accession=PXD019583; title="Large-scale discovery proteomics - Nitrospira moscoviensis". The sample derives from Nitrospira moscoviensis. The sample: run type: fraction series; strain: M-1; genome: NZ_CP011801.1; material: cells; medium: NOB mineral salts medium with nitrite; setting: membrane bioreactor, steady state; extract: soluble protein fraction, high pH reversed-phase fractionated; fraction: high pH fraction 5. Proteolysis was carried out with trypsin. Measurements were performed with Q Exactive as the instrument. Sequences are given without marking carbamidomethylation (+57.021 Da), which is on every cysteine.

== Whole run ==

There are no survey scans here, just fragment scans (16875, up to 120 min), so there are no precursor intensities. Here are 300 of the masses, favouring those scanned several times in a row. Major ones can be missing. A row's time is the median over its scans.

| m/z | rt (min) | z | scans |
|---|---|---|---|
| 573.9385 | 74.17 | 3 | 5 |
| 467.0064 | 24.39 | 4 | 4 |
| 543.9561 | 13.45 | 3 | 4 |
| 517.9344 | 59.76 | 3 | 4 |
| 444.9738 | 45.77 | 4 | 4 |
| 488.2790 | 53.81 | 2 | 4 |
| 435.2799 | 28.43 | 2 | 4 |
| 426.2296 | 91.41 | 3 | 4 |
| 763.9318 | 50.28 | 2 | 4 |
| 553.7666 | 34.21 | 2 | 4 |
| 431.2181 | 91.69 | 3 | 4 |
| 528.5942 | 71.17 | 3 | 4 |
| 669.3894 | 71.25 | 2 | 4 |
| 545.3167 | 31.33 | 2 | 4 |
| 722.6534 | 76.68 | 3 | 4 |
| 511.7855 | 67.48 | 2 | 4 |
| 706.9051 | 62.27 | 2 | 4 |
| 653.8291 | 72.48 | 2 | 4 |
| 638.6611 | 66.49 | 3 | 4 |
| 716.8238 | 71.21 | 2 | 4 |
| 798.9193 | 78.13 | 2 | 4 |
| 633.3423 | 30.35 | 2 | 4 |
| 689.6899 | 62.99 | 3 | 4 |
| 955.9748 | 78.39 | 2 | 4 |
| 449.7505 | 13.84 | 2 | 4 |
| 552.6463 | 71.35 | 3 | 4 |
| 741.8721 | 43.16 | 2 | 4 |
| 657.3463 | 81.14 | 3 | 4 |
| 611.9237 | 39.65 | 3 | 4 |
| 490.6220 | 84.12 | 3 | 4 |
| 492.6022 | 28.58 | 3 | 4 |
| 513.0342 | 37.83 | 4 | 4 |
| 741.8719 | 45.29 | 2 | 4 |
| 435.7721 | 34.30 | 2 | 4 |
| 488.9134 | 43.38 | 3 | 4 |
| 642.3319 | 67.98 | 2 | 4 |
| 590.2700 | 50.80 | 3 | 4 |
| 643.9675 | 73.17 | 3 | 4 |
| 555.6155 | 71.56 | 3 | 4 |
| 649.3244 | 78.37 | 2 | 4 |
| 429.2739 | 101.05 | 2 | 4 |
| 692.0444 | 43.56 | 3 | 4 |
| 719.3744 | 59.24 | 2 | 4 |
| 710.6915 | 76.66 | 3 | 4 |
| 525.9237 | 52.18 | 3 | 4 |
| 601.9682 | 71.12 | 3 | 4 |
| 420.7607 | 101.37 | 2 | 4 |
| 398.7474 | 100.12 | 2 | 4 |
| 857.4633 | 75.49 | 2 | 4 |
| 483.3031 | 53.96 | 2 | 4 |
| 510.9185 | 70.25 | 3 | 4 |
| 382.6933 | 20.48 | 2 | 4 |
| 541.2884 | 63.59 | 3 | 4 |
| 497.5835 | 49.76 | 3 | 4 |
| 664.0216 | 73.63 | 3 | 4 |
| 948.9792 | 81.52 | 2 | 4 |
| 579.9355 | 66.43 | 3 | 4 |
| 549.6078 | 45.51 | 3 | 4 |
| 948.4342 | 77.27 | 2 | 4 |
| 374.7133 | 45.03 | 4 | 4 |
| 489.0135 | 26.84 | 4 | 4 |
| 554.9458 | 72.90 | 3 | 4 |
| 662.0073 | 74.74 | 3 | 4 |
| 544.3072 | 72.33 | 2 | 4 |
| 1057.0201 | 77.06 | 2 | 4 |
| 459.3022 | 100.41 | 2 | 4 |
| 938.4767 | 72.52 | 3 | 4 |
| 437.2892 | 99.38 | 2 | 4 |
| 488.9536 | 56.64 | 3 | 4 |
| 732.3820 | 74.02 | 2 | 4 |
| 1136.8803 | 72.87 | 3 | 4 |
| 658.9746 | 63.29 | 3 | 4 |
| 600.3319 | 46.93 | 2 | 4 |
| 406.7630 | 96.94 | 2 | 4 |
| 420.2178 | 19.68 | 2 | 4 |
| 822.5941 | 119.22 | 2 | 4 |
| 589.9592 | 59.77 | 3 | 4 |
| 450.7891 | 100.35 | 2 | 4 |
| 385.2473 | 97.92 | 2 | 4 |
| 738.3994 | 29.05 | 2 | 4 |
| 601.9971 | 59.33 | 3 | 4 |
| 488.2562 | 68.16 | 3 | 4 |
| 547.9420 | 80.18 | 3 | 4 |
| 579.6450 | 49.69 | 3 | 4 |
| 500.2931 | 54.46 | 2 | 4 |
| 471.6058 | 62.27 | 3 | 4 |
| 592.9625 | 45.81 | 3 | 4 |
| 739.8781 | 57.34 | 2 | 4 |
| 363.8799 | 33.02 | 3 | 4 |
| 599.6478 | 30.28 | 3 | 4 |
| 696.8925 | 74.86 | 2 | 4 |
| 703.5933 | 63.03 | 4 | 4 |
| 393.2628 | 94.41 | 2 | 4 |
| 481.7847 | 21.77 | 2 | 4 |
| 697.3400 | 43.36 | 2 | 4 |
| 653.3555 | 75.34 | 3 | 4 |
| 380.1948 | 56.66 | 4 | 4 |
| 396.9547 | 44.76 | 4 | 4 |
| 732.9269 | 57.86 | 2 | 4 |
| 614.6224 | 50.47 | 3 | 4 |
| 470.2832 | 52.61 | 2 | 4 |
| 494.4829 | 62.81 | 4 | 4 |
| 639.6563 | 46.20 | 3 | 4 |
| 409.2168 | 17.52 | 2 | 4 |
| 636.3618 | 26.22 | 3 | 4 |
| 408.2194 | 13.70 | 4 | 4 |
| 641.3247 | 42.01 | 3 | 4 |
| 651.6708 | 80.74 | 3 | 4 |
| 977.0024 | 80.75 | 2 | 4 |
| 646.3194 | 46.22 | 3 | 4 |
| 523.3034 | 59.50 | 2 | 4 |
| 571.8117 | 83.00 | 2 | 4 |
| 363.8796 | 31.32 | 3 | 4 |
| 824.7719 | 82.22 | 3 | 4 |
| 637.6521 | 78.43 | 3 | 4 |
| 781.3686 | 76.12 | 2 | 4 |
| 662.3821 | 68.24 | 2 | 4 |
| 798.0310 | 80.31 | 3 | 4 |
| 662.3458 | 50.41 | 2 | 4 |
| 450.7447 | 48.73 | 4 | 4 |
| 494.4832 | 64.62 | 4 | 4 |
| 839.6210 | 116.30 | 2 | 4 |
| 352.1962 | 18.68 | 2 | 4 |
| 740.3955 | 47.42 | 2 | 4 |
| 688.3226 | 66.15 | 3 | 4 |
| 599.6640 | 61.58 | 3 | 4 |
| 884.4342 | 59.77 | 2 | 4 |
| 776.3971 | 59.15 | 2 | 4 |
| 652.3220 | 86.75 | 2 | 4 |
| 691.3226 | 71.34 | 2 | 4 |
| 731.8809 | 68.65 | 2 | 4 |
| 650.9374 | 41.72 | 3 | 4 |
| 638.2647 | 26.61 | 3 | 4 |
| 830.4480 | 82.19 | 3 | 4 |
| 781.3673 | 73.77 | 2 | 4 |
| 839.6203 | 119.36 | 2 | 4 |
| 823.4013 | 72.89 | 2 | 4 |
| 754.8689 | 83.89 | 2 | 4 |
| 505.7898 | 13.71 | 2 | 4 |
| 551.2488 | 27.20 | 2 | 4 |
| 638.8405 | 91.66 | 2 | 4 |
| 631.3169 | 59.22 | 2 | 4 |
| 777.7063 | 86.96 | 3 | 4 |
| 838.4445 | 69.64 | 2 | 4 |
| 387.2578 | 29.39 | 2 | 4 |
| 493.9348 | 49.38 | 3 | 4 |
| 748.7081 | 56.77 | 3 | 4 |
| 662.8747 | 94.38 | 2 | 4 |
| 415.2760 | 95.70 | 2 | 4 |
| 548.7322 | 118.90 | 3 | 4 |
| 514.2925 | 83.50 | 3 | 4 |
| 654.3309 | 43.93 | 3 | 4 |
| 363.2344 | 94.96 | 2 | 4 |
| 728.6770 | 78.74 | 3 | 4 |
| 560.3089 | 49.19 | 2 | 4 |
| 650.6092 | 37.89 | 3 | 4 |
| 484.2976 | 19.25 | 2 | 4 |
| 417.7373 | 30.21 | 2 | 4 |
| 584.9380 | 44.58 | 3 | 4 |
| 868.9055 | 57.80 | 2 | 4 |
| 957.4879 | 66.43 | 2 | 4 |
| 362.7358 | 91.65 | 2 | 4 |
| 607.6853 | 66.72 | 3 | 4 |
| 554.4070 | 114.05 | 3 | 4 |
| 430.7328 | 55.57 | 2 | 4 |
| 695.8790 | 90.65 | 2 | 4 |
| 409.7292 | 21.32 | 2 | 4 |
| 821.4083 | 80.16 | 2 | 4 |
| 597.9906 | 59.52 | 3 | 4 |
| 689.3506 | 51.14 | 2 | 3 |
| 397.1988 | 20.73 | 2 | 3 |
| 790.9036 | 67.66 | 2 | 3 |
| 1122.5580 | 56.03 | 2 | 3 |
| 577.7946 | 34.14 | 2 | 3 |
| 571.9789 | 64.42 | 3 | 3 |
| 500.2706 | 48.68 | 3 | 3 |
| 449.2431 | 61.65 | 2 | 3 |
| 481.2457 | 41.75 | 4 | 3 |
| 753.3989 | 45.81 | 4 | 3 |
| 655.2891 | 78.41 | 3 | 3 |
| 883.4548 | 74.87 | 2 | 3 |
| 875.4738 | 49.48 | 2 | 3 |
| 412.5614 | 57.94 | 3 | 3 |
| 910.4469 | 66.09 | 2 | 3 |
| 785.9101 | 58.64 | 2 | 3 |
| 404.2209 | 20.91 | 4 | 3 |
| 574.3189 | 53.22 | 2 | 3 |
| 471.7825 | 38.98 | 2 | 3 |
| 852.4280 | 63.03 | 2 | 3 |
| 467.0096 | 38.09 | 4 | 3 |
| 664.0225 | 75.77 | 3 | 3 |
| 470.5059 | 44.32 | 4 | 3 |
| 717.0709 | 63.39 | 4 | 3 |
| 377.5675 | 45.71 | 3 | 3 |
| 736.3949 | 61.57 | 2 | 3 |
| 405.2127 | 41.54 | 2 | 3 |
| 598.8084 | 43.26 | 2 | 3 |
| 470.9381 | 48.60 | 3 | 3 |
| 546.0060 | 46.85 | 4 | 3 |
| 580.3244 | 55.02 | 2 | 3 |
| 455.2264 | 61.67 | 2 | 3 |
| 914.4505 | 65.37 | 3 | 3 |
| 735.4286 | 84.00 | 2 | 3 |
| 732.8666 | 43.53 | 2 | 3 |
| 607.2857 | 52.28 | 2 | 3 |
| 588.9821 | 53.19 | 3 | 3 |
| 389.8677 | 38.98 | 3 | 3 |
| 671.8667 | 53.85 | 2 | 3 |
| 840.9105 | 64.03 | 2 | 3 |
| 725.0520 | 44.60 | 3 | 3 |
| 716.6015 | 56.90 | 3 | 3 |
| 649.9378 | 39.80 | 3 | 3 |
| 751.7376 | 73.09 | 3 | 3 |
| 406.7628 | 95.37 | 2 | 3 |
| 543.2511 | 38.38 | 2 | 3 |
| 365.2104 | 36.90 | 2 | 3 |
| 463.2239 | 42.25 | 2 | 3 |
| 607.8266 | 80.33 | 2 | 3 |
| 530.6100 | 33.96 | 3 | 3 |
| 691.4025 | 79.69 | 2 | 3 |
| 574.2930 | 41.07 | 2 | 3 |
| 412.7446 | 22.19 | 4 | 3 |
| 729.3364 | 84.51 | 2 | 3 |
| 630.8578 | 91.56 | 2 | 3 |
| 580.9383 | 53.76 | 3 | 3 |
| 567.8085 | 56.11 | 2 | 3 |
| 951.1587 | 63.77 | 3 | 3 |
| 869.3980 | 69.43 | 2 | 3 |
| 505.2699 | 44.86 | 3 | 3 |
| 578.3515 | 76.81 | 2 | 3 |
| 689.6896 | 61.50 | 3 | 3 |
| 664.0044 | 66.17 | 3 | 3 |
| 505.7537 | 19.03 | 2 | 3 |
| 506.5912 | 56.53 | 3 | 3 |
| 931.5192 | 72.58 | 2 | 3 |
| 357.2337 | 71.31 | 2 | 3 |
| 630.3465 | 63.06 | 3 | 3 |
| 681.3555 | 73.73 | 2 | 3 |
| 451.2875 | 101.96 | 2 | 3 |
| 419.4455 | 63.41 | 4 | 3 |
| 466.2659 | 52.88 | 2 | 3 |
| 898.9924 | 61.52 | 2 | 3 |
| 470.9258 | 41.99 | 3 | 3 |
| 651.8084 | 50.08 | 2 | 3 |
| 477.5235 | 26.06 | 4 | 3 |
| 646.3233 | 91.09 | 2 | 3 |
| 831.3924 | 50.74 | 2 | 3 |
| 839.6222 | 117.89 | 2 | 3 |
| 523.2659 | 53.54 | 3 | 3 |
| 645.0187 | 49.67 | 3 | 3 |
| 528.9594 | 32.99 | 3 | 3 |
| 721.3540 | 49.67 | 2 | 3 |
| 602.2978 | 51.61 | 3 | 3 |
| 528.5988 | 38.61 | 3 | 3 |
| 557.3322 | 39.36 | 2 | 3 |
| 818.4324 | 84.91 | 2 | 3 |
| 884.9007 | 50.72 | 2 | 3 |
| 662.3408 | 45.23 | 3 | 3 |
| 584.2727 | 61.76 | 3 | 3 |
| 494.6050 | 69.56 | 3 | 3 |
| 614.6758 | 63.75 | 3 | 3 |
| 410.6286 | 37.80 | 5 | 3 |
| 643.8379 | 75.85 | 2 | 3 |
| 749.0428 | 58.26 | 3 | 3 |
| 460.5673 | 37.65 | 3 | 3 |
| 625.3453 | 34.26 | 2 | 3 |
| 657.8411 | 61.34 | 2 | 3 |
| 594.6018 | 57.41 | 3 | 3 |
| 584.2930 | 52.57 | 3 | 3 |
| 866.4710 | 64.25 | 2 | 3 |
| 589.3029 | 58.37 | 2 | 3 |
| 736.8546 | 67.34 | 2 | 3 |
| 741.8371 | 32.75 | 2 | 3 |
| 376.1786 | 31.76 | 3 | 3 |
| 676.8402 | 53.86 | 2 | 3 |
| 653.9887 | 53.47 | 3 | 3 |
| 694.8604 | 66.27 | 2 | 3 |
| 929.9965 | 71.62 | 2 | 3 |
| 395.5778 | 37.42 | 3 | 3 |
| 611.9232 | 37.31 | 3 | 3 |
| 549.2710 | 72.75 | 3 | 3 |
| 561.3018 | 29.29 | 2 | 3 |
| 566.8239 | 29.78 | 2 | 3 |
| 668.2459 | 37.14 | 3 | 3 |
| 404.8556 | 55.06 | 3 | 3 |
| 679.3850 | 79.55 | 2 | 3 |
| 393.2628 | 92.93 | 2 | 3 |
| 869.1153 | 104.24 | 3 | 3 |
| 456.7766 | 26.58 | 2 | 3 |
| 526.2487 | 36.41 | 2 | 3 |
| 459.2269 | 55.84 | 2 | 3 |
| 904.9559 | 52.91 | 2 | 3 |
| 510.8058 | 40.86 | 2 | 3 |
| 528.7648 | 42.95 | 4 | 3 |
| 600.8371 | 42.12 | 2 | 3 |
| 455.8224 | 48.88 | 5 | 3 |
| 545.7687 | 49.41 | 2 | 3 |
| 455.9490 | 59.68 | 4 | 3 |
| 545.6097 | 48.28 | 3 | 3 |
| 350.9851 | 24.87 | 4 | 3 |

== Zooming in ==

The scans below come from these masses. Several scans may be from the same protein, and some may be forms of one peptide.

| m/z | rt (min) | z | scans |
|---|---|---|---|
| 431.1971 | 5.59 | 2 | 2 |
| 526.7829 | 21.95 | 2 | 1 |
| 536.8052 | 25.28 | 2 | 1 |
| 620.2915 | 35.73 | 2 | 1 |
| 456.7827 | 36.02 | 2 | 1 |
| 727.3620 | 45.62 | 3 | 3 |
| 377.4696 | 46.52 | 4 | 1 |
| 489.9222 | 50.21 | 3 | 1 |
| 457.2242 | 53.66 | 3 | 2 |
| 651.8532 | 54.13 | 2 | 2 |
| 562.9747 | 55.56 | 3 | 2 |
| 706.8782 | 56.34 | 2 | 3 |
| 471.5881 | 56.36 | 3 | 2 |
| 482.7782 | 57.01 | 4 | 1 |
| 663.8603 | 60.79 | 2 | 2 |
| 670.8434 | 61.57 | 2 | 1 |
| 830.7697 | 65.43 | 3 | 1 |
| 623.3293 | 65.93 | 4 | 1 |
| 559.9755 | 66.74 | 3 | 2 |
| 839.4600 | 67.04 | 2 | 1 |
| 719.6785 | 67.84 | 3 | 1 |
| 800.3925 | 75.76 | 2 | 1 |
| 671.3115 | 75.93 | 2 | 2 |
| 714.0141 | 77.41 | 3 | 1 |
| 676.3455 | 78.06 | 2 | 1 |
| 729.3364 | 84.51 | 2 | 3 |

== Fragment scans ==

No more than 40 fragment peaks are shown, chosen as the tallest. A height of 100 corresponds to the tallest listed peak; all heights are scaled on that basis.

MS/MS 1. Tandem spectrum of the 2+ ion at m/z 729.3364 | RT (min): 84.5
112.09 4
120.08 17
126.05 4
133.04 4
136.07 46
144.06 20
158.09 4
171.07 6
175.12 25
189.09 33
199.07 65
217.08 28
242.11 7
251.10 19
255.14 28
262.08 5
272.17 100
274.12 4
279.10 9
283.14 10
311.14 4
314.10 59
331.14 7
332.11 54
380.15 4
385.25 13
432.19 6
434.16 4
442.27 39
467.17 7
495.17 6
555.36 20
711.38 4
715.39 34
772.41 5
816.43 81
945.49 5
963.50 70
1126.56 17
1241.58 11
Peptide: DTDYFTCLGIPR, 99%
Protein: Co-chaperone protein HscB (Hsc20) (hscB, A0A0K2GIA3)
Assigned peaks:
112.09 4 R-17 immonium
120.08 17 F immonium
126.05 4 ?
133.04 4 C(cam) immonium
136.07 46 Y immonium
144.06 20 ?
158.09 4 y1-17
171.07 6 ?
175.12 25 y1
189.09 33 a2
199.07 65 b2-18
217.08 28 b2
242.11 7 ?
251.10 19 int(DY-28)
255.14 28 y2-17
262.08 5 int(TC)
272.17 100 y2
274.12 4 int(CL)
279.10 9 int(DY)
283.14 10 int(YF-28)
311.14 4 int(YF)
314.10 59 b3-18
331.14 7 int(CLG)
332.11 54 b3
380.15 4 int(TDY)
385.25 13 y3
432.19 6 int(TCLG)
434.16 4 ?
442.27 39 y4
467.17 7 a4
495.17 6 b4
555.36 20 y5
711.38 4 ?
715.39 34 y6
772.41 5 ?
816.43 81 y7
945.49 5 y8-18
963.50 70 y8
1126.56 17 y9
1241.58 11 y10

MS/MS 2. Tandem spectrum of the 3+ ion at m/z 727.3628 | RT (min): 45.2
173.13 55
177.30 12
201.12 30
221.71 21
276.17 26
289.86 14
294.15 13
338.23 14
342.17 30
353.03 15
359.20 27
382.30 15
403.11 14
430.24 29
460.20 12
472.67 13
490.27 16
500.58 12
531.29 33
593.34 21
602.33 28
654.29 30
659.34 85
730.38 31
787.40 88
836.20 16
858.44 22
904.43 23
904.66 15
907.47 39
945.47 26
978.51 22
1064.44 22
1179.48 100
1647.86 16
Peptide: TVVGHVWQAQESAGAGATAPSR, 99%
Protein: Response regulatory domain-containing protein (NITMOv2_4039, A0A0K2GHJ5)
Assigned peaks:
173.13 55 a2
177.30 12 ?
201.12 30 b2
221.71 21 ?
276.17 26 ?
289.86 14 ?
294.15 13 int(VGH)
338.23 14 ?
342.17 30 y3-17
353.03 15 ?
359.20 27 y3
382.30 15 ?
403.11 14 ?
430.24 29 y4
460.20 12 ?
472.67 13 ?
490.27 16 ?
500.58 12 ?
531.29 33 y5
593.34 21 b6
602.33 28 y6
654.29 30 ?
659.34 85 y7
730.38 31 y8
787.40 88 y9
836.20 16 ?
858.44 22 y10
904.43 23 ?
904.66 15 ?
907.47 39 b8
945.47 26 y11
978.51 22 b9
1064.44 22 ?
1179.48 100 ?
1647.86 16 ?

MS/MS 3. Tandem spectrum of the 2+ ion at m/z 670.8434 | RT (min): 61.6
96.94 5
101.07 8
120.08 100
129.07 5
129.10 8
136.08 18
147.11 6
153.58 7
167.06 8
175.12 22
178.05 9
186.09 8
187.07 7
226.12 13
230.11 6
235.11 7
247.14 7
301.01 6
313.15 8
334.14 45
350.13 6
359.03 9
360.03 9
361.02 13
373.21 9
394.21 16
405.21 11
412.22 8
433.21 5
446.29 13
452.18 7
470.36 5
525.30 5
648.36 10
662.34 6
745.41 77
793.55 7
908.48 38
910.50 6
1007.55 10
Peptide: ADFVYPSSVSIR, 99%
Protein: Acetolactate synthase (ilvI, A0A0K2G8J7)
Assigned peaks:
96.94 5 ?
101.07 8 ?
120.08 100 F immonium
129.07 5 ?
129.10 8 ?
136.08 18 Y immonium
147.11 6 ?
153.58 7 ?
167.06 8 ?
175.12 22 y1
178.05 9 ?
186.09 8 ?
187.07 7 b2
226.12 13 ?
230.11 6 ?
235.11 7 ?
247.14 7 int(FV)
301.01 6 ?
313.15 8 ?
334.14 45 b3
350.13 6 ?
359.03 9 ?
360.03 9 ?
361.02 13 ?
373.21 9 y7^2
394.21 16 ?
405.21 11 a4
412.22 8 ?
433.21 5 b4
446.29 13 ?
452.18 7 ?
470.36 5 ?
525.30 5 ?
648.36 10 y6
662.34 6 ?
745.41 77 y7
793.55 7 ?
908.48 38 y8
910.50 6 ?
1007.55 10 y9

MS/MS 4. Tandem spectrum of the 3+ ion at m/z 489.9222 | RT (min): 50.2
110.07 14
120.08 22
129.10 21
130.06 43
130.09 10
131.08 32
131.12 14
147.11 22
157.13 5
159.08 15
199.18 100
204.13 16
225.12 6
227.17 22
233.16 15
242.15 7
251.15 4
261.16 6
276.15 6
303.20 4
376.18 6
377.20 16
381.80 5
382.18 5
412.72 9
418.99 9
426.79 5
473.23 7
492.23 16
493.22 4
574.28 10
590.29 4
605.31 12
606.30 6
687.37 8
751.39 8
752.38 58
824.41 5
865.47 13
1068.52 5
Peptide: SALQPFHLTGPDGK, 99%
Protein: Serine aminopeptidase S33 domain-containing protein (NITMOv2_4849, A0A0K2GKR5)
Assigned peaks:
110.07 14 H immonium
120.08 22 F immonium
129.10 21 y1-18
130.06 43 ?
130.09 10 y1-17
131.08 32 a2
131.12 14 ?
147.11 22 y1
157.13 5 ?
159.08 15 b2
199.18 100 ?
204.13 16 y2
225.12 6 ?
227.17 22 ?
233.16 15 ?
242.15 7 ?
251.15 4 ?
261.16 6 ?
276.15 6 ?
303.20 4 ?
376.18 6 ?
377.20 16 ?
381.80 5 ?
382.18 5 int(PFH)
412.72 9 y8^2
418.99 9 ?
426.79 5 ?
473.23 7 y5
492.23 16 ?
493.22 4 ?
574.28 10 y6
590.29 4 y11-17^2
605.31 12 ?
606.30 6 ?
687.37 8 y7
751.39 8 ?
752.38 58 ?
824.41 5 y8
865.47 13 ?
1068.52 5 ?

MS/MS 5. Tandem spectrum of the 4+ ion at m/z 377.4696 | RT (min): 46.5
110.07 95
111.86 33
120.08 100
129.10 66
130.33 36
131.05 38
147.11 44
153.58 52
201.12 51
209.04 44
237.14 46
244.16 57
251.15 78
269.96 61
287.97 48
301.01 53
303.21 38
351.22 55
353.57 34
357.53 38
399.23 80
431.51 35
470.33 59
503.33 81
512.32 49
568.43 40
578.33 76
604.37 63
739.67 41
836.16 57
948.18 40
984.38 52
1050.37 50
Peptide: IIHVDIDPTSIRK, 99%
Protein: Acetolactate synthase (ilvI, A0A0K2G8J7)
Assigned peaks:
110.07 95 H immonium
111.86 33 ?
120.08 100 ?
129.10 66 y1-18
130.33 36 ?
131.05 38 ?
147.11 44 y1
153.58 52 ?
201.12 51 ?
209.04 44 ?
237.14 46 ?
244.16 57 ?
251.15 78 ?
269.96 61 ?
287.97 48 ?
301.01 53 ?
303.21 38 y2
351.22 55 y6^2
353.57 34 ?
357.53 38 ?
399.23 80 ?
431.51 35 ?
470.33 59 ?
503.33 81 y4
512.32 49 ?
568.43 40 ?
578.33 76 b5
604.37 63 y5
739.67 41 ?
836.16 57 ?
948.18 40 ?
984.38 52 ?
1050.37 50 ?

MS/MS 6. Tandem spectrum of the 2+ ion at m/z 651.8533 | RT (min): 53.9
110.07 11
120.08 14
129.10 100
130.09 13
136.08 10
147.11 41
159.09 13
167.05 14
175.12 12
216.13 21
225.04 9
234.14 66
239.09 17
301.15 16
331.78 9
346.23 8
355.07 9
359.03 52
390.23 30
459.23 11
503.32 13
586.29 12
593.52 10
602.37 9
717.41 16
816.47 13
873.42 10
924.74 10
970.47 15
Peptide: KGDWVDVIGVSK, 99%
Protein: Large ribosomal subunit protein uL3 (rplC, A0A0K2G9U3)
Assigned peaks:
110.07 11 ?
120.08 14 ?
129.10 100 y1-18
130.09 13 y1-17
136.08 10 ?
147.11 41 y1
159.09 13 W immonium
167.05 14 ?
175.12 12 ?
216.13 21 y2-18
225.04 9 ?
234.14 66 y2
239.09 17 ?
301.15 16 b3
331.78 9 ?
346.23 8 ?
355.07 9 ?
359.03 52 ?
390.23 30 y4
459.23 11 ?
503.32 13 y5
586.29 12 b5
593.52 10 ?
602.37 9 ?
717.41 16 y7
816.47 13 y8
873.42 10 ?
924.74 10 ?
970.47 15 ?

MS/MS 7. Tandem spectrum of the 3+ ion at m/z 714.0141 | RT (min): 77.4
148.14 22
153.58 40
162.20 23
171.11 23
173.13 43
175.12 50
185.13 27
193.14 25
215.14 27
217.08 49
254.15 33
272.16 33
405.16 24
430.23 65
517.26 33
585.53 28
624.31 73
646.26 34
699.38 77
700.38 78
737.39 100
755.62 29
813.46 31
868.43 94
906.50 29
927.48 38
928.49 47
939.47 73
Peptide: SETEQAISLGNAAMLNTAYR, 90%
Protein: Co-chaperone protein HscB (Hsc20) (hscB, A0A0K2GIA3)
Assigned peaks:
148.14 22 ?
153.58 40 ?
162.20 23 ?
171.11 23 ?
173.13 43 ?
175.12 50 y1
185.13 27 ?
193.14 25 ?
215.14 27 ?
217.08 49 b2
254.15 33 ?
272.16 33 ?
405.16 24 ?
430.23 65 ?
517.26 33 ?
585.53 28 ?
624.31 73 y5
646.26 34 b6
699.38 77 ?
700.38 78 ?
737.39 100 y6
755.62 29 ?
813.46 31 ?
868.43 94 y7
906.50 29 ?
927.48 38 ?
928.49 47 ?
939.47 73 y8

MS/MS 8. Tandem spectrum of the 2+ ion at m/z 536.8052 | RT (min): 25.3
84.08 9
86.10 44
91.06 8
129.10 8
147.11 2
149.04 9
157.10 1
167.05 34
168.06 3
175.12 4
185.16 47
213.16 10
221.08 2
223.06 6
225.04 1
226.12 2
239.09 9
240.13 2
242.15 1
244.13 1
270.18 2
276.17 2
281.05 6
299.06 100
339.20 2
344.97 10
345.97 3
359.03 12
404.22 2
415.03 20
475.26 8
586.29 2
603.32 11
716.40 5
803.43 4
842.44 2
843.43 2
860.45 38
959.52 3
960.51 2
Peptide: LVGSLQAQTR, 99%
Protein: Chromosome partition protein Smc (smc, A0A0K2G869)
Assigned peaks:
84.08 9 ?
86.10 44 L/I immonium
91.06 8 ?
129.10 8 int(VG-28)
147.11 2 ?
149.04 9 ?
157.10 1 int(VG)
167.05 34 ?
168.06 3 ?
175.12 4 y1
185.16 47 a2
213.16 10 b2
221.08 2 ?
223.06 6 ?
225.04 1 ?
226.12 2 int(VGS-18)
239.09 9 ?
240.13 2 ?
242.15 1 int(LQ)
244.13 1 int(VGS)
270.18 2 b3
276.17 2 y2
281.05 6 ?
299.06 100 ?
339.20 2 b4-18
344.97 10 ?
345.97 3 ?
359.03 12 ?
404.22 2 y3
415.03 20 ?
475.26 8 y4
586.29 2 y5-17
603.32 11 y5
716.40 5 y6
803.43 4 y7
842.44 2 y8-18
843.43 2 y8-17
860.45 38 y8
959.52 3 y9
960.51 2 ?

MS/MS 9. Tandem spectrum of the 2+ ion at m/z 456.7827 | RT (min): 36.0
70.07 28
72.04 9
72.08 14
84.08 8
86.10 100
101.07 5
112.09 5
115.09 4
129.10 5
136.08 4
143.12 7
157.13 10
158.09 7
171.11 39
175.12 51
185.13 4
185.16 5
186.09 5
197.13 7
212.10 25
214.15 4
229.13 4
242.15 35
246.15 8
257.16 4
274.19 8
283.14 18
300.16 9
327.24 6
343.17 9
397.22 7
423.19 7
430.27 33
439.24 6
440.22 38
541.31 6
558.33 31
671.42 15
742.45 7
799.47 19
Peptide: LGALQGVVR, 99%
Protein: Chromosome partition protein Smc (smc, A0A0K2G869)
Assigned peaks:
70.07 28 ?
72.04 9 ?
72.08 14 V immonium
84.08 8 ?
86.10 100 L/I immonium
101.07 5 Q immonium
112.09 5 R-17 immonium
115.09 4 ?
129.10 5 ?
136.08 4 ?
143.12 7 a2
157.13 10 int(AL-28)
158.09 7 y1-17
171.11 39 b2
175.12 51 y1
185.13 4 int(AL)
185.16 5 ?
186.09 5 int(QG)
197.13 7 ?
212.10 25 ?
214.15 4 a3
229.13 4 ?
242.15 35 b3
246.15 8 ?
257.16 4 y2-17
274.19 8 y2
283.14 18 ?
300.16 9 ?
327.24 6 ?
343.17 9 ?
397.22 7 ?
423.19 7 ?
430.27 33 y4
439.24 6 ?
440.22 38 ?
541.31 6 y5-17
558.33 31 y5
671.42 15 y6
742.45 7 y7
799.47 19 y8

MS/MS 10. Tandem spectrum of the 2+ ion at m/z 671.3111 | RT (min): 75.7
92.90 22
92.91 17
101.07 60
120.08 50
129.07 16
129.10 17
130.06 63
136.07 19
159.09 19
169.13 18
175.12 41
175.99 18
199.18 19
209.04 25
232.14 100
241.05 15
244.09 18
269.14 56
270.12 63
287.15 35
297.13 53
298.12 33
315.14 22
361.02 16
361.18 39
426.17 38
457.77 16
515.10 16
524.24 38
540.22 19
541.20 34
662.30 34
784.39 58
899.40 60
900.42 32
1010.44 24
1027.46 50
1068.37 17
Peptide: QWQDLFYEGR, 99%
Protein: Acetolactate synthase (ilvI, A0A0K2G8J7)
Assigned peaks:
92.90 22 ?
92.91 17 ?
101.07 60 a1
120.08 50 F immonium
129.07 16 ?
129.10 17 ?
130.06 63 ?
136.07 19 Y immonium
159.09 19 W immonium
169.13 18 ?
175.12 41 y1
175.99 18 ?
199.18 19 ?
209.04 25 ?
232.14 100 y2
241.05 15 ?
244.09 18 int(QD)
269.14 56 ?
270.12 63 ?
287.15 35 a2
297.13 53 b2-18
298.12 33 b2-17
315.14 22 b2
361.02 16 ?
361.18 39 y3
426.17 38 b3-17
457.77 16 ?
515.10 16 ?
524.24 38 y4
540.22 19 b4-18
541.20 34 b4-17
662.30 34 prec-18^2
784.39 58 y6
899.40 60 y7
900.42 32 ?
1010.44 24 y8-17
1027.46 50 y8
1068.37 17 ?

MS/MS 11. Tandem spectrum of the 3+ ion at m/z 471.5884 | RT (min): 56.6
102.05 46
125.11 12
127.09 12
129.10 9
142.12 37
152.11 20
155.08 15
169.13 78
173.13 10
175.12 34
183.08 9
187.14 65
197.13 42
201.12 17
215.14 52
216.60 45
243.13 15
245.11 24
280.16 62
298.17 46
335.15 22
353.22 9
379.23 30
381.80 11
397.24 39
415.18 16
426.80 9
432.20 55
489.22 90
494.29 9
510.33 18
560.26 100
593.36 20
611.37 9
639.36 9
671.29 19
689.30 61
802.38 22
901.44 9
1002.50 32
Peptide: LTPVTVIEAGPCR, 99%
Protein: Large ribosomal subunit protein uL3 (rplC, A0A0K2G9U3)
Assigned peaks:
102.05 46 E immonium
125.11 12 ?
127.09 12 int(GP-28)
129.10 9 ?
142.12 37 ?
152.11 20 ?
155.08 15 int(GP)
169.13 78 ?
173.13 10 int(VT-28)
175.12 34 y1
183.08 9 ?
187.14 65 a2
197.13 42 b2-18
201.12 17 int(VT)
215.14 52 b2
216.60 45 y3^2
243.13 15 int(IE)
245.11 24 y4^2
280.16 62 int(TPV-18)
298.17 46 int(TPV)
335.15 22 y2
353.22 9 ?
379.23 30 ?
381.80 11 ?
397.24 39 int(PVTV)
415.18 16 y3-17
426.80 9 ?
432.20 55 y3
489.22 90 y4
494.29 9 b5-18
510.33 18 int(PVTVI)
560.26 100 y5
593.36 20 b6-18
611.37 9 ?
639.36 9 ?
671.29 19 y6-18
689.30 61 y6
802.38 22 y7
901.44 9 ?
1002.50 32 y9

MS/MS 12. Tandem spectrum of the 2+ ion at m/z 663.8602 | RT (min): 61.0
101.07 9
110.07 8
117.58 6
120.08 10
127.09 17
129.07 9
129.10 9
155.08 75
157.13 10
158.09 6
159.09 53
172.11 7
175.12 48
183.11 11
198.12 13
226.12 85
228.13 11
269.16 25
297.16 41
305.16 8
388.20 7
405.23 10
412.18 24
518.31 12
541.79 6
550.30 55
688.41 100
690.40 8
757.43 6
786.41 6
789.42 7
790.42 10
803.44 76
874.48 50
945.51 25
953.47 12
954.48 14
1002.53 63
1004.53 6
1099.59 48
Peptide: GAVPGAAN[Deamidated]GLIMVR, 99%
Protein: Large ribosomal subunit protein uL3 (rplC, A0A0K2G9U3)
Assigned peaks:
101.07 9 a2
110.07 8 ?
117.58 6 ?
120.08 10 ?
127.09 17 int(PG-28)
129.07 9 b2
129.10 9 ?
155.08 75 int(PG)
157.13 10 ?
158.09 6 y1-17
159.09 53 ?
172.11 7 ?
175.12 48 y1
183.11 11 ?
198.12 13 ?
226.12 85 int(PGA)
228.13 11 b3
269.16 25 ?
297.16 41 int(PGAA)
305.16 8 ?
388.20 7 y3-17
405.23 10 y3
412.18 24 int(PGAAN[Deamidated])
518.31 12 y4
541.79 6 ?
550.30 55 y11^2
688.41 100 y6
690.40 8 ?
757.43 6 ?
786.41 6 y7-17
789.42 7 ?
790.42 10 ?
803.44 76 y7
874.48 50 y8
945.51 25 y9
953.47 12 ?
954.48 14 ?
1002.53 63 y10
1004.53 6 ?
1099.59 48 y11

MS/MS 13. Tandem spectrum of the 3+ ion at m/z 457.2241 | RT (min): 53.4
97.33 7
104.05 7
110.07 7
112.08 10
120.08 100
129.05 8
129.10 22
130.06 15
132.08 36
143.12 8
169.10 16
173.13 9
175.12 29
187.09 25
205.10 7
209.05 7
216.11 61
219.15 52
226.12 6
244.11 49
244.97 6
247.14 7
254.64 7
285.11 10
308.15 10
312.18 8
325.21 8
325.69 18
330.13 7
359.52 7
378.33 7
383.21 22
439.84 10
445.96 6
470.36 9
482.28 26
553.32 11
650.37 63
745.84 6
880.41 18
Peptide: GWFVDDPAVAHR, 99%
Protein: Chromosome partition protein Smc (smc, A0A0K2G869)
Assigned peaks:
97.33 7 ?
104.05 7 ?
110.07 7 H immonium
112.08 10 ?
120.08 100 F immonium
129.05 8 ?
129.10 22 ?
130.06 15 ?
132.08 36 ?
143.12 8 ?
169.10 16 int(PA)
173.13 9 ?
175.12 29 y1
187.09 25 ?
205.10 7 ?
209.05 7 ?
216.11 61 a2
219.15 52 int(FV-28)
226.12 6 ?
244.11 49 b2
244.97 6 ?
247.14 7 int(FV)
254.64 7 ?
285.11 10 ?
308.15 10 ?
312.18 8 y2
325.21 8 ?
325.69 18 y6^2
330.13 7 int(VDD)
359.52 7 ?
378.33 7 ?
383.21 22 y3
439.84 10 ?
445.96 6 ?
470.36 9 ?
482.28 26 y4
553.32 11 y5
650.37 63 y6
745.84 6 ?
880.41 18 ?

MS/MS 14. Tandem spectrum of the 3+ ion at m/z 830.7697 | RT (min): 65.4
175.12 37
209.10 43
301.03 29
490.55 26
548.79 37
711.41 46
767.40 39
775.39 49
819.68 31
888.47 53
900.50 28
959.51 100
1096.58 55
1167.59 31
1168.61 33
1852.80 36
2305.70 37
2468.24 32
Peptide: IRDALAAVEQQQAHALTAAEVER, 90%
Protein: Chromosome partition protein Smc (smc, A0A0K2G869)
Assigned peaks:
175.12 37 y1
209.10 43 int(AH)
301.03 29 ?
490.55 26 ?
548.79 37 y10^2
711.41 46 b7
767.40 39 ?
775.39 49 y7
819.68 31 ?
888.47 53 y8
900.50 28 ?
959.51 100 y9
1096.58 55 y10
1167.59 31 ?
1168.61 33 ?
1852.80 36 ?
2305.70 37 ?
2468.24 32 ?

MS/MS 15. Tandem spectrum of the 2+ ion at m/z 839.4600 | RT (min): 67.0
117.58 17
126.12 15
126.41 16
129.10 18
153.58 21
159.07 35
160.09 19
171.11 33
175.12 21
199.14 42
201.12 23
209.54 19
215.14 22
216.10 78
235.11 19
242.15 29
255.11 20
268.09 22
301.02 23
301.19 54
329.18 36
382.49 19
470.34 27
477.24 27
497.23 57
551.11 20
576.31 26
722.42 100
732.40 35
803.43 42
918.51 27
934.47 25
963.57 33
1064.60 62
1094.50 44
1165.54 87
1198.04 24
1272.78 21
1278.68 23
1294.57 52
Peptide: TGGLADVTGALPHELVK, 90%
Protein: Glycogen synthase (glgA, A0A0K2GFS6)
Assigned peaks:
117.58 17 ?
126.12 15 ?
126.41 16 ?
129.10 18 y1-18
153.58 21 ?
159.07 35 b2
160.09 19 ?
171.11 33 ?
175.12 21 ?
199.14 42 ?
201.12 23 ?
209.54 19 ?
215.14 22 ?
216.10 78 b3
235.11 19 ?
242.15 29 int(GLA)
255.11 20 ?
268.09 22 ?
301.02 23 ?
301.19 54 a4
329.18 36 b4
382.49 19 ?
470.34 27 ?
477.24 27 int(LPHE)
497.23 57 b6-18
551.11 20 ?
576.31 26 int(PHELV)
722.42 100 y6
732.40 35 ?
803.43 42 ?
918.51 27 ?
934.47 25 ?
963.57 33 y9
1064.60 62 y10
1094.50 44 ?
1165.54 87 ?
1198.04 24 ?
1272.78 21 ?
1278.68 23 y12
1294.57 52 ?

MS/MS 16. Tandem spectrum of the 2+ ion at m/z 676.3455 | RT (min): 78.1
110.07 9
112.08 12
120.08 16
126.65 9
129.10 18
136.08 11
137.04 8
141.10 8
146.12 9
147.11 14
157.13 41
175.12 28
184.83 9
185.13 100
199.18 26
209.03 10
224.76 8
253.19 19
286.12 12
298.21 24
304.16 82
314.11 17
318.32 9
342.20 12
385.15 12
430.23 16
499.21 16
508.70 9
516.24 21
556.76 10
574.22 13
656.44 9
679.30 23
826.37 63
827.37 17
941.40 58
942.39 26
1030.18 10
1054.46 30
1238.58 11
Peptide: IAIIDFYPDER, 99%
Protein: SAM-dependent methyltransferase (smtA, A0A0K2GG42)
Assigned peaks:
110.07 9 ?
112.08 12 ?
120.08 16 F immonium
126.65 9 ?
129.10 18 ?
136.08 11 Y immonium
137.04 8 ?
141.10 8 ?
146.12 9 ?
147.11 14 ?
157.13 41 a2
175.12 28 y1
184.83 9 ?
185.13 100 b2
199.18 26 ?
209.03 10 ?
224.76 8 ?
253.19 19 ?
286.12 12 ?
298.21 24 b3
304.16 82 y2
314.11 17 ?
318.32 9 ?
342.20 12 int(IID)
385.15 12 ?
430.23 16 ?
499.21 16 y4-17
508.70 9 ?
516.24 21 y4
556.76 10 ?
574.22 13 ?
656.44 9 ?
679.30 23 y5
826.37 63 y6
827.37 17 ?
941.40 58 y7
942.39 26 ?
1030.18 10 ?
1054.46 30 ?
1238.58 11 ?

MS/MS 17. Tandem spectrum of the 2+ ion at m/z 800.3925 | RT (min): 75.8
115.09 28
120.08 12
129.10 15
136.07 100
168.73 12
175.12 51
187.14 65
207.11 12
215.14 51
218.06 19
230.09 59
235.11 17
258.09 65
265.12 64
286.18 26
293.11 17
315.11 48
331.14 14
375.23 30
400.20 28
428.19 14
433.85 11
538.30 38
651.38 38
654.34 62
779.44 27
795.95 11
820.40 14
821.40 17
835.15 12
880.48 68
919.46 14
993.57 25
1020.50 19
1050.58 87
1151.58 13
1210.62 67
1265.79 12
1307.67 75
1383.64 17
Peptide: YEPCGLTQLYSLR, 99%
Protein: Glycogen synthase (glgA, A0A0K2GFS6)
Assigned peaks:
115.09 28 ?
120.08 12 ?
129.10 15 ?
136.07 100 Y immonium
168.73 12 ?
175.12 51 y1
187.14 65 int(LT-28)
207.11 12 ?
215.14 51 int(LT)
218.06 19 int(CG)
230.09 59 int(PC-28)
235.11 17 ?
258.09 65 int(PC)
265.12 64 a2
286.18 26 ?
293.11 17 b2
315.11 48 int(PCG)
331.14 14 int(CGL)
375.23 30 y3
400.20 28 ?
428.19 14 int(PCGL)
433.85 11 ?
538.30 38 y4
651.38 38 y5
654.34 62 y11^2
779.44 27 y6
795.95 11 ?
820.40 14 ?
821.40 17 ?
835.15 12 ?
880.48 68 y7
919.46 14 ?
993.57 25 y8
1020.50 19 ?
1050.58 87 y9
1151.58 13 ?
1210.62 67 y10
1265.79 12 ?
1307.67 75 y11
1383.64 17 ?

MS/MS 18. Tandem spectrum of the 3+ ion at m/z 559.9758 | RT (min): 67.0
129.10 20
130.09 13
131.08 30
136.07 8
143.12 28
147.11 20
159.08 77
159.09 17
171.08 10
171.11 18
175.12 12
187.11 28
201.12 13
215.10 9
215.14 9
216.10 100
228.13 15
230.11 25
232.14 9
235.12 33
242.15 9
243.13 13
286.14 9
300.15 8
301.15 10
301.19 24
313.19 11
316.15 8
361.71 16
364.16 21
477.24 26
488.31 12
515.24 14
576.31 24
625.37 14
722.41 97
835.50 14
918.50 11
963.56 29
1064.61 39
Same neutral mass as scan 15, in a different charge state and at about the same time. The peaks in common include that scan's b2, b3, y6, y9 and y10.
Peptide: TGGLADVTGALPHELVK, 99%
Protein: Glycogen synthase (glgA, A0A0K2GFS6)
Assigned peaks:
129.10 20 y1-18
130.09 13 y1-17
131.08 30 a2
136.07 8 ?
143.12 28 int(GL-28)
147.11 20 y1
159.08 77 b2
159.09 17 ?
171.08 10 ?
171.11 18 int(GL)
175.12 12 ?
187.11 28 int(DV-28)
201.12 13 int(VT)
215.10 9 int(DV)
215.14 9 ?
216.10 100 b3
228.13 15 int(GGL)
230.11 25 int(TGA)
232.14 9 ?
235.12 33 int(PH)
242.15 9 int(GLA)
243.13 13 int(EL)
286.14 9 int(ADV)
300.15 8 int(LAD)
301.15 10 ?
301.19 24 ?
313.19 11 y5^2
316.15 8 int(DVT)
361.71 16 y6^2
364.16 21 int(PHE)
477.24 26 int(LPHE)
488.31 12 y4
515.24 14 b6
576.31 24 int(PHELV)
625.37 14 y5
722.41 97 y6
835.50 14 y7
918.50 11 ?
963.56 29 y9
1064.61 39 y10

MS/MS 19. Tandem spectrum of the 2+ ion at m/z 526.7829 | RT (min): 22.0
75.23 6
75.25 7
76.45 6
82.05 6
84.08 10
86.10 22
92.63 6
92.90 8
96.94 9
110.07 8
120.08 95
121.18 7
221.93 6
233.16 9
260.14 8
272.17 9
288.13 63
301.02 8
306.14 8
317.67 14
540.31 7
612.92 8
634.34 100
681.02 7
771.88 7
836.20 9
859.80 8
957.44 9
Peptide: GTFIPQHPR, 90%
Protein: Chromosome partition protein Smc (smc, A0A0K2G869)
Assigned peaks:
75.23 6 ?
75.25 7 ?
76.45 6 ?
82.05 6 ?
84.08 10 ?
86.10 22 L/I immonium
92.63 6 ?
92.90 8 ?
96.94 9 ?
110.07 8 H immonium
120.08 95 F immonium
121.18 7 ?
221.93 6 ?
233.16 9 ?
260.14 8 ?
272.17 9 y2
288.13 63 b3-18
301.02 8 ?
306.14 8 b3
317.67 14 y5^2
540.31 7 ?
612.92 8 ?
634.34 100 y5
681.02 7 ?
771.88 7 ?
836.20 9 ?
859.80 8 ?
957.44 9 ?

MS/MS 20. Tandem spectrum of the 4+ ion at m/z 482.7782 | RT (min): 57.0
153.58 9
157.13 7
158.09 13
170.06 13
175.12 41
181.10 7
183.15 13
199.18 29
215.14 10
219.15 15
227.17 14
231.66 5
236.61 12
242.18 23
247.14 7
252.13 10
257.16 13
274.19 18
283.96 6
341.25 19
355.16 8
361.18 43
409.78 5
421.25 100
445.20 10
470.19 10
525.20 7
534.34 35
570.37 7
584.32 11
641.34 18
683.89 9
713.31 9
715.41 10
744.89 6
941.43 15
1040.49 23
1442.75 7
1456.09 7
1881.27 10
Peptide: LKVVESRPEENLLFVR, 99%
Protein: Large ribosomal subunit protein uL3 (rplC, A0A0K2G9U3)
Assigned peaks:
153.58 9 ?
157.13 7 ?
158.09 13 y1-17
170.06 13 ?
175.12 41 y1
181.10 7 ?
183.15 13 ?
199.18 29 int(LL-28)
215.14 10 ?
219.15 15 int(FV-28)
227.17 14 int(LL)
231.66 5 ?
236.61 12 ?
242.18 23 b2
247.14 7 int(FV)
252.13 10 ?
257.16 13 y2-17
274.19 18 y2
283.96 6 ?
341.25 19 b3
355.16 8 ?
361.18 43 ?
409.78 5 ?
421.25 100 y3
445.20 10 ?
470.19 10 ?
525.20 7 ?
534.34 35 y4
570.37 7 ?
584.32 11 b10^2
641.34 18 b11^2
683.89 9 ?
713.31 9 ?
715.41 10 ?
744.89 6 y12^2
941.43 15 ?
1040.49 23 ?
1442.75 7 ?
1456.09 7 ?
1881.27 10 ?

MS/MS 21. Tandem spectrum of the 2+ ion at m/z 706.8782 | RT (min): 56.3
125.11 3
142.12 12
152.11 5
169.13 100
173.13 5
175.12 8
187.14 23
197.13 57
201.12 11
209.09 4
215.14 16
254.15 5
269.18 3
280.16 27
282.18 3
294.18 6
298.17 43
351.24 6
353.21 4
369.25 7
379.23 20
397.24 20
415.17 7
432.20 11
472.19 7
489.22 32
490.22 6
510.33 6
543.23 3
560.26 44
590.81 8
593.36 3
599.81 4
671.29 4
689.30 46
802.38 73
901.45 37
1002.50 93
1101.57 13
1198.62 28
Same neutral mass as scan 11, at another charge and at about the same time. Shared peaks include that scan's b2, y1, y3, y4, y5, y6, y7 and y9.
Peptide: LTPVTVIEAGPCR, 99%
Protein: Large ribosomal subunit protein uL3 (rplC, A0A0K2G9U3)
Assigned peaks:
125.11 3 ?
142.12 12 ?
152.11 5 ?
169.13 100 ?
173.13 5 int(VT-28)
175.12 8 y1
187.14 23 a2
197.13 57 b2-18
201.12 11 int(VT)
209.09 4 ?
215.14 16 b2
254.15 5 ?
269.18 3 ?
280.16 27 int(TPV-18)
282.18 3 ?
294.18 6 b3-18
298.17 43 int(TPV)
351.24 6 ?
353.21 4 ?
369.25 7 ?
379.23 20 ?
397.24 20 int(PVTV)
415.17 7 y3-17
432.20 11 y3
472.19 7 y4-17
489.22 32 y4
490.22 6 ?
510.33 6 int(PVTVI)
543.23 3 y5-17
560.26 44 y5
590.81 8 y11-18^2
593.36 3 b6-18
599.81 4 y11^2
671.29 4 y6-18
689.30 46 y6
802.38 73 y7
901.45 37 y8
1002.50 93 y9
1101.57 13 y10
1198.62 28 y11

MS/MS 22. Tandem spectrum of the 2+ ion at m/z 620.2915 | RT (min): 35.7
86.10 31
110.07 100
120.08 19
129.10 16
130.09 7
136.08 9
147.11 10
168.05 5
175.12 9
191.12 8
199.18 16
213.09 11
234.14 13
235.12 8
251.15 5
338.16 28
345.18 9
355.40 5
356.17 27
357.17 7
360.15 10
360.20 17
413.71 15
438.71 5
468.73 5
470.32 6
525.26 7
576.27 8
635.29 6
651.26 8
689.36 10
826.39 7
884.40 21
Peptide: AFHPDFYQSK, 90%
Protein: Co-chaperone protein HscB (Hsc20) (hscB, A0A0K2GIA3)
Assigned peaks:
86.10 31 ?
110.07 100 H immonium
120.08 19 F immonium
129.10 16 y1-18
130.09 7 y1-17
136.08 9 Y immonium
147.11 10 y1
168.05 5 ?
175.12 9 ?
191.12 8 a2
199.18 16 ?
213.09 11 int(PD)
234.14 13 y2
235.12 8 int(HP)
251.15 5 ?
338.16 28 b3-18
345.18 9 y3-17
355.40 5 ?
356.17 27 b3
357.17 7 ?
360.15 10 int(PDF)
360.20 17 ?
413.71 15 ?
438.71 5 ?
468.73 5 ?
470.32 6 ?
525.26 7 y4
576.27 8 ?
635.29 6 ?
651.26 8 ?
689.36 10 ?
826.39 7 ?
884.40 21 y7

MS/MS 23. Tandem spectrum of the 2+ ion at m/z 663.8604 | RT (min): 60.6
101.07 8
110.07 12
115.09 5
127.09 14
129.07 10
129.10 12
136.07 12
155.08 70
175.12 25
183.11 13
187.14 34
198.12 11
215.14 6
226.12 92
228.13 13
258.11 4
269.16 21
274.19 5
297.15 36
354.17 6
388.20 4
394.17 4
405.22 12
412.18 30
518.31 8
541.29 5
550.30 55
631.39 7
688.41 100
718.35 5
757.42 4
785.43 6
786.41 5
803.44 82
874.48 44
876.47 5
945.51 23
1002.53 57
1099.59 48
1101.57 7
The same precursor as scan 12 and at about the same time. Shared peaks include scan 12's y4, y6, y7, y8, y9, y10, y11 and y11^2.
Peptide: GAVPGAAN[Deamidated]GLIMVR, 99%
Protein: Large ribosomal subunit protein uL3 (rplC, A0A0K2G9U3)
Assigned peaks:
101.07 8 a2
110.07 12 ?
115.09 5 ?
127.09 14 int(PG-28)
129.07 10 b2
129.10 12 ?
136.07 12 ?
155.08 70 int(PG)
175.12 25 y1
183.11 13 ?
187.14 34 ?
198.12 11 ?
215.14 6 ?
226.12 92 int(PGA)
228.13 13 b3
258.11 4 int(AAN[Deamidated])
269.16 21 ?
274.19 5 y2
297.15 36 int(PGAA)
354.17 6 ?
388.20 4 y3-17
394.17 4 ?
405.22 12 y3
412.18 30 int(PGAAN[Deamidated])
518.31 8 y4
541.29 5 ?
550.30 55 y11^2
631.39 7 y5
688.41 100 y6
718.35 5 ?
757.42 4 ?
785.43 6 ?
786.41 5 y7-17
803.44 82 y7
874.48 44 y8
876.47 5 ?
945.51 23 y9
1002.53 57 y10
1099.59 48 y11
1101.57 7 ?

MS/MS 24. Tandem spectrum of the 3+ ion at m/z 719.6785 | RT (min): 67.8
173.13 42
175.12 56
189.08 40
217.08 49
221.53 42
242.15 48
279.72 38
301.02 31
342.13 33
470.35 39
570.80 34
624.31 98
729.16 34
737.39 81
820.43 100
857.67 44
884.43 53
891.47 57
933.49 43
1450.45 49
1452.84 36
Peptide: SETEQAISLGNAAM[Oxidation]LNTAYR with an M+1 precursor, 90%
Protein: Co-chaperone protein HscB (Hsc20) (hscB, A0A0K2GIA3)
Assigned peaks:
173.13 42 ?
175.12 56 y1
189.08 40 a2
217.08 49 b2
221.53 42 ?
242.15 48 ?
279.72 38 ?
301.02 31 ?
342.13 33 ?
470.35 39 ?
570.80 34 ?
624.31 98 y5
729.16 34 ?
737.39 81 y6
820.43 100 y7-64
857.67 44 ?
884.43 53 y7
891.47 57 ?
933.49 43 ?
1450.45 49 ?
1452.84 36 ?

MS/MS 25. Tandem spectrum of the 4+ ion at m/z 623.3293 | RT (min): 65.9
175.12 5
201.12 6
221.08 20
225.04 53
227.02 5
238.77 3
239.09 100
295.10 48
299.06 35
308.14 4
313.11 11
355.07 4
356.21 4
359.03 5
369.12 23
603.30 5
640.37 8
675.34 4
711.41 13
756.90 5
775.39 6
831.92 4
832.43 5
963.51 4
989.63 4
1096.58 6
The same neutral mass as scan 14, at another charge and at about the same time. The peaks in common include that scan's b7, y1, y7 and y10.
Peptide: IRDALAAVEQQQAHALTAAEVER, 90%
Protein: Chromosome partition protein Smc (smc, A0A0K2G869)
Assigned peaks:
175.12 5 y1
201.12 6 ?
221.08 20 ?
225.04 53 ?
227.02 5 ?
238.77 3 ?
239.09 100 ?
295.10 48 ?
299.06 35 ?
308.14 4 ?
313.11 11 ?
355.07 4 ?
356.21 4 b7^2
359.03 5 ?
369.12 23 ?
603.30 5 y5
640.37 8 b6
675.34 4 ?
711.41 13 b7
756.90 5 ?
775.39 6 y7
831.92 4 y15-18^2
832.43 5 ?
963.51 4 ?
989.63 4 ?
1096.58 6 y10

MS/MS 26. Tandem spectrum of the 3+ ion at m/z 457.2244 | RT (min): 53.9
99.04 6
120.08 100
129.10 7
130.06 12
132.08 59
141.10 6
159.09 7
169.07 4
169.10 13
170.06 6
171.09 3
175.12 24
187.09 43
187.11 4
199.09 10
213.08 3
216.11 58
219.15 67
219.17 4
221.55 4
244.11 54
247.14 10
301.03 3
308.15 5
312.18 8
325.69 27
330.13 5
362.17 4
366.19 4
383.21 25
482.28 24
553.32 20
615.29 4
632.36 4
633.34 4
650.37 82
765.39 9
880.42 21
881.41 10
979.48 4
The same precursor as scan 13 and at about the same time. The peaks in common include that scan's b2, y1, y2, y3, y4, y5, y6 and y6^2.
Peptide: GWFVDDPAVAHR, 99%
Protein: Chromosome partition protein Smc (smc, A0A0K2G869)
Assigned peaks:
99.04 6 ?
120.08 100 F immonium
129.10 7 ?
130.06 12 ?
132.08 59 ?
141.10 6 int(PA-28)
159.09 7 W immonium
169.07 4 ?
169.10 13 int(PA)
170.06 6 ?
171.09 3 ?
175.12 24 y1
187.09 43 ?
187.11 4 ?
199.09 10 ?
213.08 3 int(DP)
216.11 58 a2
219.15 67 int(FV-28)
219.17 4 ?
221.55 4 ?
244.11 54 b2
247.14 10 int(FV)
301.03 3 ?
308.15 5 ?
312.18 8 y2
325.69 27 y6^2
330.13 5 int(VDD)
362.17 4 int(FVD)
366.19 4 y3-17
383.21 25 y3
482.28 24 y4
553.32 20 y5
615.29 4 ?
632.36 4 ?
633.34 4 y6-17
650.37 82 y6
765.39 9 y7
880.42 21 y8
881.41 10 ?
979.48 4 y9

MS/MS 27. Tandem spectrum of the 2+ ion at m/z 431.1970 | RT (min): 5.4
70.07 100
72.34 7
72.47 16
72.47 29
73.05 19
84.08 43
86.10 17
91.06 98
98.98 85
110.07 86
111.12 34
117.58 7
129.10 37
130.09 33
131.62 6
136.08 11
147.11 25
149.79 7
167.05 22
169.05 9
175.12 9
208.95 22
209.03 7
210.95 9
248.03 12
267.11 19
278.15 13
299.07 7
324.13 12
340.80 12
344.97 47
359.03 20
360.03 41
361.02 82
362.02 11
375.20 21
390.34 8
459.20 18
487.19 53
Peptide: HEGYPMK, 98%
Protein: Uncharacterized protein (NITMOv2_0568, A0A0K2G824)
Assigned peaks:
70.07 100 P immonium
72.34 7 ?
72.47 16 ?
72.47 29 ?
73.05 19 ?
84.08 43 K-17 immonium
86.10 17 ?
91.06 98 ?
98.98 85 ?
110.07 86 H immonium
111.12 34 ?
117.58 7 ?
129.10 37 y1-18
130.09 33 y1-17
131.62 6 ?
136.08 11 Y immonium
147.11 25 y1
149.79 7 ?
167.05 22 ?
169.05 9 ?
175.12 9 ?
208.95 22 ?
209.03 7 ?
210.95 9 ?
248.03 12 ?
267.11 19 b2
278.15 13 y2
299.07 7 ?
324.13 12 b3
340.80 12 ?
344.97 47 ?
359.03 20 ?
360.03 41 ?
361.02 82 ?
362.02 11 ?
375.20 21 y3
390.34 8 ?
459.20 18 a4
487.19 53 b4

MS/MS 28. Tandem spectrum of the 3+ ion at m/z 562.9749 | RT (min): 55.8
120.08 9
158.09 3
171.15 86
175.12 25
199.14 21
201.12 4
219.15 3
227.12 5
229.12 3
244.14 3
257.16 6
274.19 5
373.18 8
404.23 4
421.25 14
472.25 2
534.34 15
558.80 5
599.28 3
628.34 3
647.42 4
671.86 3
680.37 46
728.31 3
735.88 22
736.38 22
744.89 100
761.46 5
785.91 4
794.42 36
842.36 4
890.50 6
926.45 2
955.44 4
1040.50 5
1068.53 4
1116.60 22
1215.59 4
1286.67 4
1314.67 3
Against scan 20, this peptide measures about 241.18 Da lighter. The peaks in common include that scan's y1, y2, y3, y4 and y12^2.
Peptide: VVESRPEENLLFVR, 99%
Protein: Large ribosomal subunit protein uL3 (rplC, A0A0K2G9U3)
Assigned peaks:
120.08 9 F immonium
158.09 3 y1-17
171.15 86 a2
175.12 25 y1
199.14 21 b2
201.12 4 int(VE-28)
219.15 3 ?
227.12 5 ?
229.12 3 int(VE)
244.14 3 int(SR)
257.16 6 y2-17
274.19 5 y2
373.18 8 int(ESR)
404.23 4 y3-17
421.25 14 y3
472.25 2 int(VESR)
534.34 15 y4
558.80 5 y9^2
599.28 3 ?
628.34 3 y10-17^2
647.42 4 y5
671.86 3 y11-17^2
680.37 46 y11^2
728.31 3 ?
735.88 22 y12-18^2
736.38 22 y12-17^2
744.89 100 y12^2
761.46 5 y6
785.91 4 y13-17^2
794.42 36 y13^2
842.36 4 ?
890.50 6 y7
926.45 2 b8
955.44 4 ?
1040.50 5 b9
1068.53 4 ?
1116.60 22 y9
1215.59 4 ?
1286.67 4 ?
1314.67 3 ?

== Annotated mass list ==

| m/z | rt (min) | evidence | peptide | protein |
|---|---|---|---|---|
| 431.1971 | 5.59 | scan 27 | HEGYPMK | Uncharacterized protein (A0A0K2G824) |
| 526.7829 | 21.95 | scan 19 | GTFIPQHPR | smc |
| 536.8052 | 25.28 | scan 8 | LVGSLQAQTR | smc |
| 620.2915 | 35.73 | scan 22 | AFHPDFYQSK | hscB |
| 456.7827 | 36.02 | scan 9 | LGALQGVVR | smc |
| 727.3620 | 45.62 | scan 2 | TVVGHVWQAQESAGAGATAPSR | Response regulatory domain-containing protein (A0A0K2GHJ5) |
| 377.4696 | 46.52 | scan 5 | IIHVDIDPTSIRK | ilvI |
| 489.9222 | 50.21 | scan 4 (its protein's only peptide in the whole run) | SALQPFHLTGPDGK | Serine aminopeptidase S33 domain-containing protein (A0A0K2GKR5) (rests on one peptide) |
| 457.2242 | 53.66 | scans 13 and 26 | GWFVDDPAVAHR | smc |
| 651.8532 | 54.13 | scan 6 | KGDWVDVIGVSK | rplC |
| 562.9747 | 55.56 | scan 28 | VVESRPEENLLFVR | rplC |
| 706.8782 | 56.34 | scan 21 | LTPVTVIEAGPCR | rplC |
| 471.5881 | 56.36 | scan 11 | LTPVTVIEAGPCR | rplC |
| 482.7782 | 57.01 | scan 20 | LKVVESRPEENLLFVR | rplC |
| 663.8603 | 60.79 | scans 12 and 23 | GAVPGAAN[Deamidated]GLIMVR | rplC |
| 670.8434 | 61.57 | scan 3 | ADFVYPSSVSIR | ilvI |
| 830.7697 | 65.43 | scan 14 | IRDALAAVEQQQAHALTAAEVER | smc |
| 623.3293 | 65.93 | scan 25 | IRDALAAVEQQQAHALTAAEVER | smc |
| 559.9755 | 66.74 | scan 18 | TGGLADVTGALPHELVK | glgA |
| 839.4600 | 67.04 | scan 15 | TGGLADVTGALPHELVK | glgA |
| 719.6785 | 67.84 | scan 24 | SETEQAISLGNAAM[Oxidation]LNTAYR with an M+1 precursor | hscB |
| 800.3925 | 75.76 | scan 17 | YEPCGLTQLYSLR | glgA |
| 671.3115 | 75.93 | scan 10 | QWQDLFYEGR | ilvI |
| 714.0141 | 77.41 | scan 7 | SETEQAISLGNAAMLNTAYR | hscB |
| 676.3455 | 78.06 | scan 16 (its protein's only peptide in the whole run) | IAIIDFYPDER | smtA (rests on one peptide) |
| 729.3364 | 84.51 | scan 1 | DTDYFTCLGIPR | hscB |

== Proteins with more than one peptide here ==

- Scans 1, 7, 22 and 24: 3 peptides of Co-chaperone protein HscB (Hsc20) (hscB, A0A0K2GIA3). These scans cover residues 44-55 and 74-103 of its 236 residues.
- Scans 3, 5 and 10: 3 peptides of Acetolactate synthase (ilvI, A0A0K2G8J7). These scans cover residues 169-180, 297-309 and 482-491 of its 591 residues.
- Scans 6, 11, 12, 20, 21, 23 and 28: 5 peptides of Large ribosomal subunit protein uL3 (rplC, A0A0K2G9U3). These scans cover residues 21-33, 101-112 and 172-201 of its 206 residues.
- Scans 8, 9, 13, 14, 19, 25 and 26: 5 peptides of Chromosome partition protein Smc (smc, A0A0K2G869). These scans cover residues 297-319, 461-470, 504-512, 562-573 and 586-594 of its 1228 residues.
- Scans 15, 17 and 18: 2 peptides of Glycogen synthase (glgA, A0A0K2GFS6). These scans cover residues 25-41 and 393-405 of its 493 residues.